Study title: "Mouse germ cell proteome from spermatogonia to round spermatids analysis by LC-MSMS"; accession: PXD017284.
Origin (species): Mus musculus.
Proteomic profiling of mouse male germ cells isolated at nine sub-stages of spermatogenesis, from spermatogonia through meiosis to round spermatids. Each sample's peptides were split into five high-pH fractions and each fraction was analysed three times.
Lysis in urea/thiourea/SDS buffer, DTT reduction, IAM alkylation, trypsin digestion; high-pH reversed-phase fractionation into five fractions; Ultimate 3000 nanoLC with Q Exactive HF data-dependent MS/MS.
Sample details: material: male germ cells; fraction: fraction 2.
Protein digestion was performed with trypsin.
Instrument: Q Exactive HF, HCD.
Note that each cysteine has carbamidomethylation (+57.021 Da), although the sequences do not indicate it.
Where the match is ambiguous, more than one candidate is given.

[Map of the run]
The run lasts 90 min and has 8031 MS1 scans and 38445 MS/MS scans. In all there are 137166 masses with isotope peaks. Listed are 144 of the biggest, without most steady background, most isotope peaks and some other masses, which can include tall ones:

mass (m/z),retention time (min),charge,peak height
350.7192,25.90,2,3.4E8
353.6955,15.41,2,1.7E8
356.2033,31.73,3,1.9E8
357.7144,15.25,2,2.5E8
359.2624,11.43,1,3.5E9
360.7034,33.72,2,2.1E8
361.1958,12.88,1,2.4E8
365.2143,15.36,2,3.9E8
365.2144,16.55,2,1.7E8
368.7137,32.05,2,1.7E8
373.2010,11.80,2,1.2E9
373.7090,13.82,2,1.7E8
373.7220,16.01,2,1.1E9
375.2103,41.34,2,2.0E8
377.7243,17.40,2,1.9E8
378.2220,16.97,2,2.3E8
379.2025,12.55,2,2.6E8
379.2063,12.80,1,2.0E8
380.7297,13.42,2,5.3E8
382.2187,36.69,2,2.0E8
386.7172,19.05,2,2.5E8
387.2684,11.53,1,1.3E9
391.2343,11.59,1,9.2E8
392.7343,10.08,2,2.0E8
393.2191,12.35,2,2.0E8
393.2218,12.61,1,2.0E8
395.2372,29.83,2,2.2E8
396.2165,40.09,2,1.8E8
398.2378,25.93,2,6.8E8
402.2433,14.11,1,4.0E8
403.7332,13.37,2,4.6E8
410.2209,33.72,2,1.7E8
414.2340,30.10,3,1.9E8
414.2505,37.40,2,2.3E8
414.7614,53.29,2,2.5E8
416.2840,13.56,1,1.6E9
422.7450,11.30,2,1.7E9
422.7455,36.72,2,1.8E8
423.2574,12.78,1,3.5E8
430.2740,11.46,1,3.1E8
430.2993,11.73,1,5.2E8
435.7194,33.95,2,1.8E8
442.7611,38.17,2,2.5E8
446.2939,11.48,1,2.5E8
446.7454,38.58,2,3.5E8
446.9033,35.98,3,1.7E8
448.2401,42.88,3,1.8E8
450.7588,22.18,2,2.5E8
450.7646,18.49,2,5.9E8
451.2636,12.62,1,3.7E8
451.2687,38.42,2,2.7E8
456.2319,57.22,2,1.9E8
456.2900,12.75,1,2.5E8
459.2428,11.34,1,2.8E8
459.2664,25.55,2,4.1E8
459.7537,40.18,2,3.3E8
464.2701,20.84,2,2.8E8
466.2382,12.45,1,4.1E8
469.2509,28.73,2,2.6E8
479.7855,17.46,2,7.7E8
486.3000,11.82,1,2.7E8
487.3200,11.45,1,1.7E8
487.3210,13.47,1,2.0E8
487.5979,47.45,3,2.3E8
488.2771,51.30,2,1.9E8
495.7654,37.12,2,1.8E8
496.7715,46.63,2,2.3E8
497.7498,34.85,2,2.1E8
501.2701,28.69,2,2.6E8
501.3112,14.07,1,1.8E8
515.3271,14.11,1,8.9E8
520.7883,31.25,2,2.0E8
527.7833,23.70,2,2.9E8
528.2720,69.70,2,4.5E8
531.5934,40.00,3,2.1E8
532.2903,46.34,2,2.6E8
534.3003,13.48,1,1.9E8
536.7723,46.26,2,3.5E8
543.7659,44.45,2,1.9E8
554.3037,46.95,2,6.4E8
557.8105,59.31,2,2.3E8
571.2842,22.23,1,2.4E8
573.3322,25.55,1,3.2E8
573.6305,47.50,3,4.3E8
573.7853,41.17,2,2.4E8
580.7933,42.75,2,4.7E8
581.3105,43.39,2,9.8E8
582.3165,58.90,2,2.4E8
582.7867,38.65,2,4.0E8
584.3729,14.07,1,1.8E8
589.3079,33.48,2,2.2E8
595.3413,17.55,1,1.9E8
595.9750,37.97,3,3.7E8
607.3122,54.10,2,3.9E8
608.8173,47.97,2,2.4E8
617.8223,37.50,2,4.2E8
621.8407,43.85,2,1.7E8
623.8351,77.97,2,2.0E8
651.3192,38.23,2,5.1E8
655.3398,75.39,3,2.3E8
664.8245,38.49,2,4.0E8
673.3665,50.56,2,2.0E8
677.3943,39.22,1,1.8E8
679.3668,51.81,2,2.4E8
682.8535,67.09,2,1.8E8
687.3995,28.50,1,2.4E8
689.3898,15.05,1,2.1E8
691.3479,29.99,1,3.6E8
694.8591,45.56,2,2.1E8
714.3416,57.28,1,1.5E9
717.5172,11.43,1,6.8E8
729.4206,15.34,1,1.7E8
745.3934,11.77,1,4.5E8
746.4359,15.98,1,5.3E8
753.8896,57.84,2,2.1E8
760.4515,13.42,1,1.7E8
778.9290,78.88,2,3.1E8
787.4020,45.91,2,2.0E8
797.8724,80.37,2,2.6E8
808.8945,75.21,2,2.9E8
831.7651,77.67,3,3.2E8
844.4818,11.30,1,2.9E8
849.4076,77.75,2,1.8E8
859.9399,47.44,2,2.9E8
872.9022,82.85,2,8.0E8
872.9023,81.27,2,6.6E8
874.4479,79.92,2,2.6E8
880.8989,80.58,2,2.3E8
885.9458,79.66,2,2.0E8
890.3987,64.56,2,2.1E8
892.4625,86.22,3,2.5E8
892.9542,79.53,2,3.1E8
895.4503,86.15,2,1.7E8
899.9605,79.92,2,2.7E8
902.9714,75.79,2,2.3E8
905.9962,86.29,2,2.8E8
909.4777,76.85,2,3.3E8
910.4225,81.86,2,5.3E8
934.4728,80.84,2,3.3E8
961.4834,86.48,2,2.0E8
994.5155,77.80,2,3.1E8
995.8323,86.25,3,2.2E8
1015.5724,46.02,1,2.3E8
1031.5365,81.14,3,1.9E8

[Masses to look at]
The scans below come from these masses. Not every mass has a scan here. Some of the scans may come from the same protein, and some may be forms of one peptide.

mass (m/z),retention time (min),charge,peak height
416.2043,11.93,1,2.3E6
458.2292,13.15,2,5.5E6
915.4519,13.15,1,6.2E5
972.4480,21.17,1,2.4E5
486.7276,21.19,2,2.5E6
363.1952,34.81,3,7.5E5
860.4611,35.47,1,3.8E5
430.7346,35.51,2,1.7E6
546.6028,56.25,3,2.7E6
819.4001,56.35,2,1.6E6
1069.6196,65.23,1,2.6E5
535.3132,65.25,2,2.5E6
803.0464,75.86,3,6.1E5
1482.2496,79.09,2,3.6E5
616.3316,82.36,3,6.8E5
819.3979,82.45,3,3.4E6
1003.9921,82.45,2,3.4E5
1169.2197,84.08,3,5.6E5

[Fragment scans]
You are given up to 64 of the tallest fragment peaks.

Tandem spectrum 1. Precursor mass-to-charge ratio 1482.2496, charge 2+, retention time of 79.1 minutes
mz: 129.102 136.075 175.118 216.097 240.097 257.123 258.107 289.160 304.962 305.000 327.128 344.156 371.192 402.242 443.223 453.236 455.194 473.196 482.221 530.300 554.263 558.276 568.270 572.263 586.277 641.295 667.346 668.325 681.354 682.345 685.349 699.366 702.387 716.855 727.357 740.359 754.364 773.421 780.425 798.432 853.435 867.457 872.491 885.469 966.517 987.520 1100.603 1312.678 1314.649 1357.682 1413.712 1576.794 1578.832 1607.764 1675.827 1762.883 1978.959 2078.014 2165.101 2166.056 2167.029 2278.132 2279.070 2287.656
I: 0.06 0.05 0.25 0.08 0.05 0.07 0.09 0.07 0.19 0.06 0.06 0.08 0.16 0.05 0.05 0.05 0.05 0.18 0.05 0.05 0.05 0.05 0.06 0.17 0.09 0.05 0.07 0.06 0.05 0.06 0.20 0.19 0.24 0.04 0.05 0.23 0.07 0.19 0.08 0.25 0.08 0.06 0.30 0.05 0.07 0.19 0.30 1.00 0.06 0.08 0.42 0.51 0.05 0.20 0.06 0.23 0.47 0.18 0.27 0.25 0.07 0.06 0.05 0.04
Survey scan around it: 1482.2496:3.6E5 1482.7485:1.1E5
Interpretation: VSQQELLSVSESVYTPDIDVATAQINR as its M+1 isotope (near certain)
Matched peaks: 175.12 [y1], 289.16 [y2], 402.24 [y3], 530.30 [y4], 702.39 [y6], 773.42 [y7], 872.49 [y8], 987.52 [y9], 1100.60 [y10], 1312.68 [y12], 1413.71 [y13], 1576.79 [y14], 1762.88 [y16], 1978.96 [y18], 2078.01 [y19], 2278.13 [y21], 443.22 [b4], 572.26 [b5], 685.35 [b6], 798.43 [b7], 885.47 [b8], 554.26 [b5-H2O], 667.35 [b6-H2O], 668.33 [b6-NH3], 780.43 [b7-H2O], 867.46 [b8-H2O], 966.52 [b9-H2O], 216.10 [SQ internal], 240.10 [QE-H2O internal], 257.12 [QQ internal], 258.11 [QE internal], 344.16 [SQQ internal], 371.19 [QEL internal], 473.20 [SQQE internal], 136.08 [immonium Y]

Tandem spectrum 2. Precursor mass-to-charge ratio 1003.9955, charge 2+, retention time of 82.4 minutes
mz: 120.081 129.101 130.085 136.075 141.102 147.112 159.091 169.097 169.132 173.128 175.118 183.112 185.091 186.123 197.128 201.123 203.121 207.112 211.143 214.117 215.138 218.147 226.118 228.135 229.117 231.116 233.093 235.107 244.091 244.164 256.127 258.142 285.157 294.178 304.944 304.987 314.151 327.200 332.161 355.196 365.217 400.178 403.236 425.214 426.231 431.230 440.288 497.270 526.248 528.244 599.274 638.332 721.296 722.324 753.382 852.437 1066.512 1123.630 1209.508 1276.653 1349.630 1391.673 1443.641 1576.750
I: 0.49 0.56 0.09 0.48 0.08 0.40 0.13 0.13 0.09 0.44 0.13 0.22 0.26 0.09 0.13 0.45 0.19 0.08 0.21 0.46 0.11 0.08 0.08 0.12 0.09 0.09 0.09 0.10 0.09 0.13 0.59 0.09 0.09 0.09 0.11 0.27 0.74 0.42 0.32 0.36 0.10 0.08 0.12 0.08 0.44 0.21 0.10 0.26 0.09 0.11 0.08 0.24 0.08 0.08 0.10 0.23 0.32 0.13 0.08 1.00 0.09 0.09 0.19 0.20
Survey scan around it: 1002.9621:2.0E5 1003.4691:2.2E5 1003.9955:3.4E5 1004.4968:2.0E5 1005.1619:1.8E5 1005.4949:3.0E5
Interpretation: VTMVNADPLGEEINVMFK (near certain)
Matched peaks: 147.11 [y1], 294.18 [y2], 425.21 [y3], 638.33 [y5], 1066.51 [y9], 1276.65 [y11], 1391.67 [y12], 1576.75 [y14], 201.12 [b2], 332.16 [b3], 431.23 [b4], 129.10 [y1-H2O], 130.09 [y1-NH3], 183.11 [b2-H2O], 314.15 [b3-H2O], 528.24 [b5-NH3], 599.27 [b6-NH3], 173.13 [a2], 403.24 [a4], 186.12 [VN-CO internal], 203.12 [MV-CO internal], 211.14 [PL internal], 214.12 [VN internal], 228.14 [IN internal], 231.12 [MV internal], 233.09 [TM internal], 327.20 [INV internal], 400.18 [VNAD internal], 526.25 [PLGEE internal], 120.08 [immonium F]

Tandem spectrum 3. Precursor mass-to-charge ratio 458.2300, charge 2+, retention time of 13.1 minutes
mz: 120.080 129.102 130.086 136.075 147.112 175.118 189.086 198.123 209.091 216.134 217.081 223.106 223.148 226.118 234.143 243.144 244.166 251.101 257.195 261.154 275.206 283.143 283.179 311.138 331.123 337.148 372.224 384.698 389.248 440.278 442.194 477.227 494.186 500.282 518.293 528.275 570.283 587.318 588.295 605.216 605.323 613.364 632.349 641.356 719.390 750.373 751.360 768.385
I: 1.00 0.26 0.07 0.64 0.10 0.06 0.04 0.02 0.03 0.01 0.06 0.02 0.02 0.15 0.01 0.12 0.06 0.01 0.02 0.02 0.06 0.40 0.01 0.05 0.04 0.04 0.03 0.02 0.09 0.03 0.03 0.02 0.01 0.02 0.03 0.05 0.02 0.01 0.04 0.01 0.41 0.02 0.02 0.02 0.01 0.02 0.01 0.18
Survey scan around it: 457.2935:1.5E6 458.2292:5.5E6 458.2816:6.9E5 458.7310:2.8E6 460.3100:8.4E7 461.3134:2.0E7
Interpretation: FYSENKK (near certain)
Matched peaks: 147.11 [y1], 275.21 [y2], 389.25 [y3], 518.29 [y4], 605.32 [y5], 768.39 [y6], 384.70 [y6(2+)], 311.14 [b2], 129.10 [y1-H2O], 130.09 [y1-NH3], 257.20 [y2-H2O], 372.22 [y3-NH3], 500.28 [y4-H2O], 587.32 [y5-H2O], 588.30 [y5-NH3], 750.37 [y6-H2O], 751.36 [y6-NH3], 283.14 [a2], 189.09 [SE-CO internal], 217.08 [SE internal], 223.11 [YS-CO internal], 243.14 [NK internal], 251.10 [YS internal], 331.12 [SEN internal], 494.19 [YSEN internal], 120.08 [immonium F], 136.08 [immonium Y]

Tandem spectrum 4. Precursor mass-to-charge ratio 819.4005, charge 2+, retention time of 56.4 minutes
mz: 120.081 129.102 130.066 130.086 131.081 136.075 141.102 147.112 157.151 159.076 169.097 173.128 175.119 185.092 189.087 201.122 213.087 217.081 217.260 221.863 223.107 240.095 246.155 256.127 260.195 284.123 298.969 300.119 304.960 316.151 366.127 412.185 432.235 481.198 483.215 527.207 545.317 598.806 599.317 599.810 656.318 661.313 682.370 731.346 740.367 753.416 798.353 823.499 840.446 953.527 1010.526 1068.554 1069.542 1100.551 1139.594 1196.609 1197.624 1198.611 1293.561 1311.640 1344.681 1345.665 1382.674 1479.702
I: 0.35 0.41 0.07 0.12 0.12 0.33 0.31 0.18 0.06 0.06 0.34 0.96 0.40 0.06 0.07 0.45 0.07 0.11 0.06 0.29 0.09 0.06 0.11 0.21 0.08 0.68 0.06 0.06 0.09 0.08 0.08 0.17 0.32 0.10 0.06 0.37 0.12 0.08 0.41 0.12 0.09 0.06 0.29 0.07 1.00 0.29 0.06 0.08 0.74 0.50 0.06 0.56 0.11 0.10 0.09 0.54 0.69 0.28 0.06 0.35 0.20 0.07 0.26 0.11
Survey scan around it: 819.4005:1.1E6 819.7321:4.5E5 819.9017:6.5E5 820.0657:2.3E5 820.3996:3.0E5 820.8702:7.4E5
Interpretation: SAPADGADLSAHLWAR (near certain)
Matched peaks: 175.12 [y1], 246.16 [y2], 432.24 [y3], 545.32 [y4], 682.37 [y5], 753.42 [y6], 840.45 [y7], 953.53 [y8], 1068.55 [y9], 1139.59 [y10], 1196.61 [y11], 598.81 [y11(2+)], 1311.64 [y12], 656.32 [y12(2+)], 1382.67 [y13], 740.37 [y14(2+)], 159.08 [b2], 256.13 [b3], 798.35 [b9], 481.20 [b6-H2O], 131.08 [a2], 141.10 [AP-CO internal], 169.10 [AP internal], 173.13 [LS-CO internal], 201.12 [LS internal], 284.12 [PAD internal], 316.15 [DLS internal], 527.21 [PADGAD internal]

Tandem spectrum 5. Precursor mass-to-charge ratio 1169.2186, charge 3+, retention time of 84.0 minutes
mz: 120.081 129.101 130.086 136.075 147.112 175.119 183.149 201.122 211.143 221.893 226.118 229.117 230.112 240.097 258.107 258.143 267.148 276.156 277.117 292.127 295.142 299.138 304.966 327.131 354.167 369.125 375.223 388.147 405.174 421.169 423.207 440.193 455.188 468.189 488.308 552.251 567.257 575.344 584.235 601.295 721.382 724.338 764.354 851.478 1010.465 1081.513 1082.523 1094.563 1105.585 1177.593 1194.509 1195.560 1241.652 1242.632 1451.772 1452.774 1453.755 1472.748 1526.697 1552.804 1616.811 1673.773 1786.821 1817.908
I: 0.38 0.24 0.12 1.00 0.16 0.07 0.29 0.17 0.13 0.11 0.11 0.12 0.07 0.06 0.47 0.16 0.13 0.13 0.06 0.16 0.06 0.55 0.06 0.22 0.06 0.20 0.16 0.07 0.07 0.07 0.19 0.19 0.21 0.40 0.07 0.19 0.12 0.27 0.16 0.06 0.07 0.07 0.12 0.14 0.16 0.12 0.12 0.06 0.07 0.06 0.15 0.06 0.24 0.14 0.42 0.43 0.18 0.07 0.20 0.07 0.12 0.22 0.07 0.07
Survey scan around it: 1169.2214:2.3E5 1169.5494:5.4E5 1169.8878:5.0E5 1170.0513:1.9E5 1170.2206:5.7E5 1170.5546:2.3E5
Interpretation: YYQEFEDTEENKLTYTPIFNEYISLVEK (very likely)
Matched peaks: 147.11 [y1], 276.16 [y2], 375.22 [y3], 488.31 [y4], 575.34 [y5], 851.48 [y7], 1094.56 [y9], 1241.65 [y10], 1451.77 [y12], 1552.80 [y13], 327.13 [b2], 455.19 [b3], 584.24 [b4], 129.10 [y1-H2O], 130.09 [y1-NH3], 258.14 [y2-H2O], 299.14 [a2], 183.15 [PI-CO internal], 201.12 [IS internal], 211.14 [PI internal], 229.12 [VE internal], 230.11 [QE-CO internal], 240.10 [QE-H2O internal], 258.11 [QE internal], 277.12 [EF internal], 292.13 [YQ internal], 405.17 [QEF internal], 421.17 [YQE internal], 601.30 [PIFNE internal], 764.35 [PIFNEY internal], 120.08 [immonium F], 136.08 [immonium Y], 1452.77 [y12+i]

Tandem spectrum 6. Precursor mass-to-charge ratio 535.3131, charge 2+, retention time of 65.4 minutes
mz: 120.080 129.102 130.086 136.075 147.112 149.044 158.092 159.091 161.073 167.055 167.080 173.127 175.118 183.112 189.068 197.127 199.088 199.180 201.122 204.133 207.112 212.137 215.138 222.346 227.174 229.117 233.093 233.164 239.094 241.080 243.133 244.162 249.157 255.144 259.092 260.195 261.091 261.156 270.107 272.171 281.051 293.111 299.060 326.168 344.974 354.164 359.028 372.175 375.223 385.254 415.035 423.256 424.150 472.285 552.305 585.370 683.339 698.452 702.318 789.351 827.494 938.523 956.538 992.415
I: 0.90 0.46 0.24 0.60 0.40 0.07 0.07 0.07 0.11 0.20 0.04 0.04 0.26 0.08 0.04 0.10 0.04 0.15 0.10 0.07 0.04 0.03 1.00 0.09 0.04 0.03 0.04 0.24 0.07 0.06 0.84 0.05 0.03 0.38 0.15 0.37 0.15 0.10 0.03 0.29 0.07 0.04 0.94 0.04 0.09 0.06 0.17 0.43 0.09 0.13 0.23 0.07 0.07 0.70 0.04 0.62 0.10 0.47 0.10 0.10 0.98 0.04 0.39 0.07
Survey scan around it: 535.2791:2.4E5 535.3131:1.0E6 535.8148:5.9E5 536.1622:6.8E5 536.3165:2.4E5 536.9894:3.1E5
Interpretation: IEELLSLPR (near certain)
Matched peaks: 175.12 [y1], 272.17 [y2], 385.25 [y3], 472.29 [y4], 585.37 [y5], 698.45 [y6], 827.49 [y7], 956.54 [y8], 243.13 [b2], 372.18 [b3], 158.09 [y1-NH3], 255.14 [y2-NH3], 938.52 [y8-H2O], 354.16 [b3-H2O], 215.14 [a2], 173.13 [LS-CO internal], 183.11 [LS-H2O internal], 199.18 [LL-CO internal], 201.12 [LS internal], 227.17 [LL internal], 241.08 [EE-H2O internal], 259.09 [EE internal]

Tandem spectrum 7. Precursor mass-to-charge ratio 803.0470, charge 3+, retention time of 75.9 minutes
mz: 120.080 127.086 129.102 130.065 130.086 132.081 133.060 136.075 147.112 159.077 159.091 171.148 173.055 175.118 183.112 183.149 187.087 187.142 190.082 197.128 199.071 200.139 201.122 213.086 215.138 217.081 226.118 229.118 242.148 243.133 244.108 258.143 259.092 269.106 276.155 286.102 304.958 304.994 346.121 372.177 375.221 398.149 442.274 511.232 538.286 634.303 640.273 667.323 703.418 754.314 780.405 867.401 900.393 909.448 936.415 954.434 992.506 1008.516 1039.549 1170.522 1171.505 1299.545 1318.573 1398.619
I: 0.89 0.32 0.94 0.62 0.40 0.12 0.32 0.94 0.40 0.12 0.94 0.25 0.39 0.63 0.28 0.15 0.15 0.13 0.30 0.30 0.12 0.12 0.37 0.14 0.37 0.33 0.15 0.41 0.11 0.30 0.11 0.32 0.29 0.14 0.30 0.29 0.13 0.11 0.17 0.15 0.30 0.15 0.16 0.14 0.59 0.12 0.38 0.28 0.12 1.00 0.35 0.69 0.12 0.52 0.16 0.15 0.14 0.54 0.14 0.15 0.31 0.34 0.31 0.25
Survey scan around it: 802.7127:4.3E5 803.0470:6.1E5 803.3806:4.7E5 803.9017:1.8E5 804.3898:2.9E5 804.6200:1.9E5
Interpretation: HMELENISSEEVVELEYVEK as its M+1 isotope (near certain)
Matched peaks: 147.11 [y1], 276.16 [y2], 375.22 [y3], 538.29 [y4], 667.32 [y5], 780.41 [y6], 909.45 [y7], 1008.52 [y8], 269.11 [b2], 398.15 [b3], 511.23 [b4], 640.27 [b5], 754.31 [b6], 867.40 [b7], 954.43 [b8], 1170.52 [b10], 1299.55 [b11], 1398.62 [b12], 129.10 [y1-H2O], 130.09 [y1-NH3], 258.14 [y2-H2O], 936.42 [b8-H2O], 183.11 [IS-H2O internal], 199.07 [SE-H2O internal], 201.12 [IS internal], 215.14 [EL-CO internal], 217.08 [SE internal], 229.12 [EV internal], 243.13 [EL internal], 259.09 [EE internal], 346.12 [SEE internal], 372.18 [ELE internal], 136.08 [immonium Y]

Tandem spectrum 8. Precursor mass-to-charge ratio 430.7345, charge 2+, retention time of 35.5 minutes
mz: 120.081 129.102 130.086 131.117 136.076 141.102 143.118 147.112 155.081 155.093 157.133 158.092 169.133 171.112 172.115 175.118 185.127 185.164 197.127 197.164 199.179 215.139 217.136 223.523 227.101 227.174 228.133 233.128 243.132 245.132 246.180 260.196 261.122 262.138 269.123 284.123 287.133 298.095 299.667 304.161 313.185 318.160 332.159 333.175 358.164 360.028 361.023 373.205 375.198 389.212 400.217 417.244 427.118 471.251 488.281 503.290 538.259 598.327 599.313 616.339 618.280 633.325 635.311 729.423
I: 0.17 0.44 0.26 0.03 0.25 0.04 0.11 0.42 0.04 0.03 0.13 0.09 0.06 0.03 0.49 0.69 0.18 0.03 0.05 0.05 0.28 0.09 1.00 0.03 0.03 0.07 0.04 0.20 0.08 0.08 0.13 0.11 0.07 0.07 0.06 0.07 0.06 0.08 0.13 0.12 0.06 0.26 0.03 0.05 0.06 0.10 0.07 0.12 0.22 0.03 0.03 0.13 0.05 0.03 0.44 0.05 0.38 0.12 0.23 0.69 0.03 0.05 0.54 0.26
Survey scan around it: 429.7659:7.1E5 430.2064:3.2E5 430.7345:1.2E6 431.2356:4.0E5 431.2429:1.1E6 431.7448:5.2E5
Interpretation: MLQALER (near certain)
Matched peaks: 175.12 [y1], 304.16 [y2], 417.24 [y3], 488.28 [y4], 616.34 [y5], 729.42 [y6], 245.13 [b2], 158.09 [y1-NH3], 287.13 [y2-NH3], 400.22 [y3-NH3], 471.25 [y4-NH3], 598.33 [y5-H2O], 599.31 [y5-NH3], 299.67 [y5-H2O(2+)], 217.14 [a2], 313.19 [LQA internal]

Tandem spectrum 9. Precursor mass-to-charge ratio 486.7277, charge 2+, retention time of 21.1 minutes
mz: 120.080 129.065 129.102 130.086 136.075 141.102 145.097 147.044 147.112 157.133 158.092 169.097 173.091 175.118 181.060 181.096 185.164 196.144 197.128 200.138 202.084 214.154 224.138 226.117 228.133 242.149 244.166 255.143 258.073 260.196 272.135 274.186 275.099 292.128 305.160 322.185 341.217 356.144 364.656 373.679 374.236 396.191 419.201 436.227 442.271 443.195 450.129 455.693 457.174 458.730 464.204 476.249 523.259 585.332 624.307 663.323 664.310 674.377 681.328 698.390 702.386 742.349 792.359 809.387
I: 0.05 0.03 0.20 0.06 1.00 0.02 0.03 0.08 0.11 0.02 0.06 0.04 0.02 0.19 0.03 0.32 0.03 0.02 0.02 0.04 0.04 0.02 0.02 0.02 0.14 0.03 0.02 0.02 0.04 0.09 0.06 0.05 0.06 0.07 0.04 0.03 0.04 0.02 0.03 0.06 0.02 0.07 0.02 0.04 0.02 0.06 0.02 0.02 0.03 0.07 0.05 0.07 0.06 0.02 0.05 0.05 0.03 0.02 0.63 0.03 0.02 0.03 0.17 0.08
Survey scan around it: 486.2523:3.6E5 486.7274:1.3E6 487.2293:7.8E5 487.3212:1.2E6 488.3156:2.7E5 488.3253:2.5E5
Interpretation: YQGTSNFR (near certain)
Matched peaks: 175.12 [y1], 322.19 [y2], 436.23 [y3], 523.26 [y4], 624.31 [y5], 681.33 [y6], 809.39 [y7], 292.13 [b2], 158.09 [y1-NH3], 305.16 [y2-NH3], 419.20 [y3-NH3], 663.32 [y6-H2O], 792.36 [y7-NH3], 396.19 [y7-H2O(2+)], 275.10 [b2-NH3], 120.08 [immonium F], 136.08 [immonium Y]

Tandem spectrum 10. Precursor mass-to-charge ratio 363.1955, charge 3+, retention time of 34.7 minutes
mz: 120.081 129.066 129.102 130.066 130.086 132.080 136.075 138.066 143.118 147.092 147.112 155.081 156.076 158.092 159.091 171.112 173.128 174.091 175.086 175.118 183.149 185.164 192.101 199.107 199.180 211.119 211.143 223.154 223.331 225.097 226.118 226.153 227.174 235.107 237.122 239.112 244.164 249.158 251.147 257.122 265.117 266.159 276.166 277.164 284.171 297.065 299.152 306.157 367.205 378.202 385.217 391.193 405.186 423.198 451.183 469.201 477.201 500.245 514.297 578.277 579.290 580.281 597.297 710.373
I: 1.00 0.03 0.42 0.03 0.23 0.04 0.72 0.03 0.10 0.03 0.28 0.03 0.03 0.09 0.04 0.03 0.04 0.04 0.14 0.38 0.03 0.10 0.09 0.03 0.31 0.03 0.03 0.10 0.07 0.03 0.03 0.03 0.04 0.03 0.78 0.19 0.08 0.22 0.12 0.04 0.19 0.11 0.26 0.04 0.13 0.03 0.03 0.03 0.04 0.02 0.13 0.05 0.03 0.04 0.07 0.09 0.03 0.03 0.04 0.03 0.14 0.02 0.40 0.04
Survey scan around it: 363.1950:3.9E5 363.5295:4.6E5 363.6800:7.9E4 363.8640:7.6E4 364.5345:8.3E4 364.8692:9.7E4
Interpretation: TYLLPDTHK (near certain)
Matched peaks: 147.11 [y1], 284.17 [y2], 385.22 [y3], 500.25 [y4], 597.30 [y5], 299.15 [y5(2+)], 265.12 [b2], 378.20 [b3], 129.10 [y1-H2O], 130.09 [y1-NH3], 266.16 [y2-H2O], 367.21 [y3-H2O], 579.29 [y5-H2O], 237.12 [a2], 136.08 [immonium Y]

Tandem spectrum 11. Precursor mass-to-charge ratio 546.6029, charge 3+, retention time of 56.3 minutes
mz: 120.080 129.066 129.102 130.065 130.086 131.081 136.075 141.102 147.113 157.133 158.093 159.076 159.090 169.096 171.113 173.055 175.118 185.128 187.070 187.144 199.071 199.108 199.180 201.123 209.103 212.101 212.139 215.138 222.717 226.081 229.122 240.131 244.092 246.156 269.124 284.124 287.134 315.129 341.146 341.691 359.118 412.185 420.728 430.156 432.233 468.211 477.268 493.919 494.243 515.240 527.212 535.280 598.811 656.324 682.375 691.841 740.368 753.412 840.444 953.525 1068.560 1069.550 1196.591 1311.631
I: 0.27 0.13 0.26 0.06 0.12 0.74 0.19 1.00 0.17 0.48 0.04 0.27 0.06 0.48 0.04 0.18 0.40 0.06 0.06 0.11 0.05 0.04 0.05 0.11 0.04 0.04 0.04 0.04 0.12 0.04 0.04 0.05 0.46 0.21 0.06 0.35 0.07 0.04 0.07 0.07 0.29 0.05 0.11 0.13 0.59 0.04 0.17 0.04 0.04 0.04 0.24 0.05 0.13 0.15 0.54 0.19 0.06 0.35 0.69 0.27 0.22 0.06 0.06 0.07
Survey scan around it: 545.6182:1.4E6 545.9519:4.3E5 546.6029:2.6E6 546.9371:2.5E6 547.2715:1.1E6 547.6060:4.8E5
The same neutral mass as scan 4, at another charge and at about the same time. Shared peaks include that scan's y6, y7, y8, y9, y11(2+), y12, y12(2+) and y14(2+).
Interpretation: SAPADGADLSAHLWAR (near certain)
Matched peaks: 175.12 [y1], 246.16 [y2], 432.23 [y3], 682.38 [y5], 341.69 [y5(2+)], 753.41 [y6], 840.44 [y7], 420.73 [y7(2+)], 953.53 [y8], 477.27 [y8(2+)], 1068.56 [y9], 598.81 [y11(2+)], 1311.63 [y12], 656.32 [y12(2+)], 691.84 [y13(2+)], 740.37 [y14(2+)], 159.08 [b2], 158.09 [y1-NH3], 131.08 [a2], 129.07 [GA internal], 141.10 [AP-CO internal], 169.10 [AP internal], 173.06 [DG internal], 187.07 [AD internal], 201.12 [LS internal], 209.10 [AH internal], 240.13 [APA internal], 244.09 [ADG internal], 284.12 [PAD internal], 315.13 [ADGA internal], 341.15 [PADG internal], 359.12 [DGAD internal], 159.09 [immonium W]

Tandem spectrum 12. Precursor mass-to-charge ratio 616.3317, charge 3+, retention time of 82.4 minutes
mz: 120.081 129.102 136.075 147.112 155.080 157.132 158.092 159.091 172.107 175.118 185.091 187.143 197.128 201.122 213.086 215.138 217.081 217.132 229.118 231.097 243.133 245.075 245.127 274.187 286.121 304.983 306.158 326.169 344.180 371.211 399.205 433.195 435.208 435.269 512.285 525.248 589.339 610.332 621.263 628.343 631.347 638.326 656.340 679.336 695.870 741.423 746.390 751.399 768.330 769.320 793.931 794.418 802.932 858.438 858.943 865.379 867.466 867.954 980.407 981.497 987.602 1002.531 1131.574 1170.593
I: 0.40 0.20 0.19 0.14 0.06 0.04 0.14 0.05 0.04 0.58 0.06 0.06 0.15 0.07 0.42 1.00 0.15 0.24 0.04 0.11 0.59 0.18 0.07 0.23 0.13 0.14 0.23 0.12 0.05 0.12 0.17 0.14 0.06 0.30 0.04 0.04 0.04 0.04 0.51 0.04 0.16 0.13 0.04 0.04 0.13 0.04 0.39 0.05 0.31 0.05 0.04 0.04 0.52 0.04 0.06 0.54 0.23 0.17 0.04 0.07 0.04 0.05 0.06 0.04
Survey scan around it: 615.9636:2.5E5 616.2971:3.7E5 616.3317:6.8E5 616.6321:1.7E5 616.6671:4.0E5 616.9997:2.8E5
Interpretation: LELTELEAIREDFLR (near certain)
Matched peaks: 175.12 [y1], 435.27 [y3], 679.34 [y5], 631.35 [y10(2+)], 695.87 [y11(2+)], 746.39 [y12(2+)], 802.93 [y13(2+)], 243.13 [b2], 158.09 [y1-NH3], 1002.53 [y8-NH3], 1131.57 [y9-NH3], 793.93 [y13-H2O(2+)], 794.42 [y13-NH3(2+)], 858.44 [y14-H2O(2+)], 858.94 [y14-NH3(2+)], 215.14 [a2], 610.33 [parent-H2O(3+)], 213.09 [TE-H2O internal], 217.08 [ED-CO internal], 231.10 [TE internal], 245.08 [ED internal], 326.17 [ELT-H2O internal], 344.18 [ELT internal], 120.08 [immonium F]

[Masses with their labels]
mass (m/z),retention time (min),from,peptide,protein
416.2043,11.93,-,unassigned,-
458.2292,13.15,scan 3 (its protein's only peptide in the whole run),FYSENKK,Wdr12 (rests on one peptide)
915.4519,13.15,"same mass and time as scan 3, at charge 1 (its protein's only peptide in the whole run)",FYSENKK,Wdr12 (rests on one peptide)
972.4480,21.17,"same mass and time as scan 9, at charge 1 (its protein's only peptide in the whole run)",YQGTSNFR,Mis12 (rests on one peptide)
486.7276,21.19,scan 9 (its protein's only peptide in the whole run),YQGTSNFR,Mis12 (rests on one peptide)
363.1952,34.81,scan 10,TYLLPDTHK,Pik3c2a
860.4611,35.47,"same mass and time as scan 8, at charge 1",MLQALER,Scai
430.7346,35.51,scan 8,MLQALER,Scai
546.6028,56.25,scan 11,SAPADGADLSAHLWAR,Nt5dc2
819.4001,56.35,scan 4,SAPADGADLSAHLWAR,Nt5dc2
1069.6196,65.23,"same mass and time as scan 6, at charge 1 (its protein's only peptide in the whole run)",IEELLSLPR,Timmdc1 (rests on one peptide)
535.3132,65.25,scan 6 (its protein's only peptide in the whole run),IEELLSLPR,Timmdc1 (rests on one peptide)
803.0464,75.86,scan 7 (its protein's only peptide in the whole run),HMELENISSEEVVELEYVEK as its M+1 isotope,Wdr12 (rests on one peptide)
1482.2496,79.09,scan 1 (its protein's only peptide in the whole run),VSQQELLSVSESVYTPDIDVATAQINR as its M+1 isotope,Appl2 (rests on one peptide)
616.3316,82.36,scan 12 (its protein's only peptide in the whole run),LELTELEAIREDFLR,Tbc1d2b (rests on one peptide)
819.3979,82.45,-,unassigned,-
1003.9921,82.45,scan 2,VTMVNADPLGEEINVMFK,Pik3c2a
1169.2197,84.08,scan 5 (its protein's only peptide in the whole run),YYQEFEDTEENKLTYTPIFNEYISLVEK,Arl2bp (rests on one peptide)

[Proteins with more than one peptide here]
- Scans 2 and 10: 2 peptides of Phosphatidylinositol 4-phosphate 3-kinase C2 domain-containing subunit alpha (Pik3c2a, Q61194). These scans cover residues 1121-1138 and 1598-1606 of its 1686 residues.
- Scans 3 and 7: 2 peptides of Ribosome biogenesis protein WDR12 (Wdr12, Q9JJA4). These scans cover residues 8-14 and 69-88 of its 423 residues.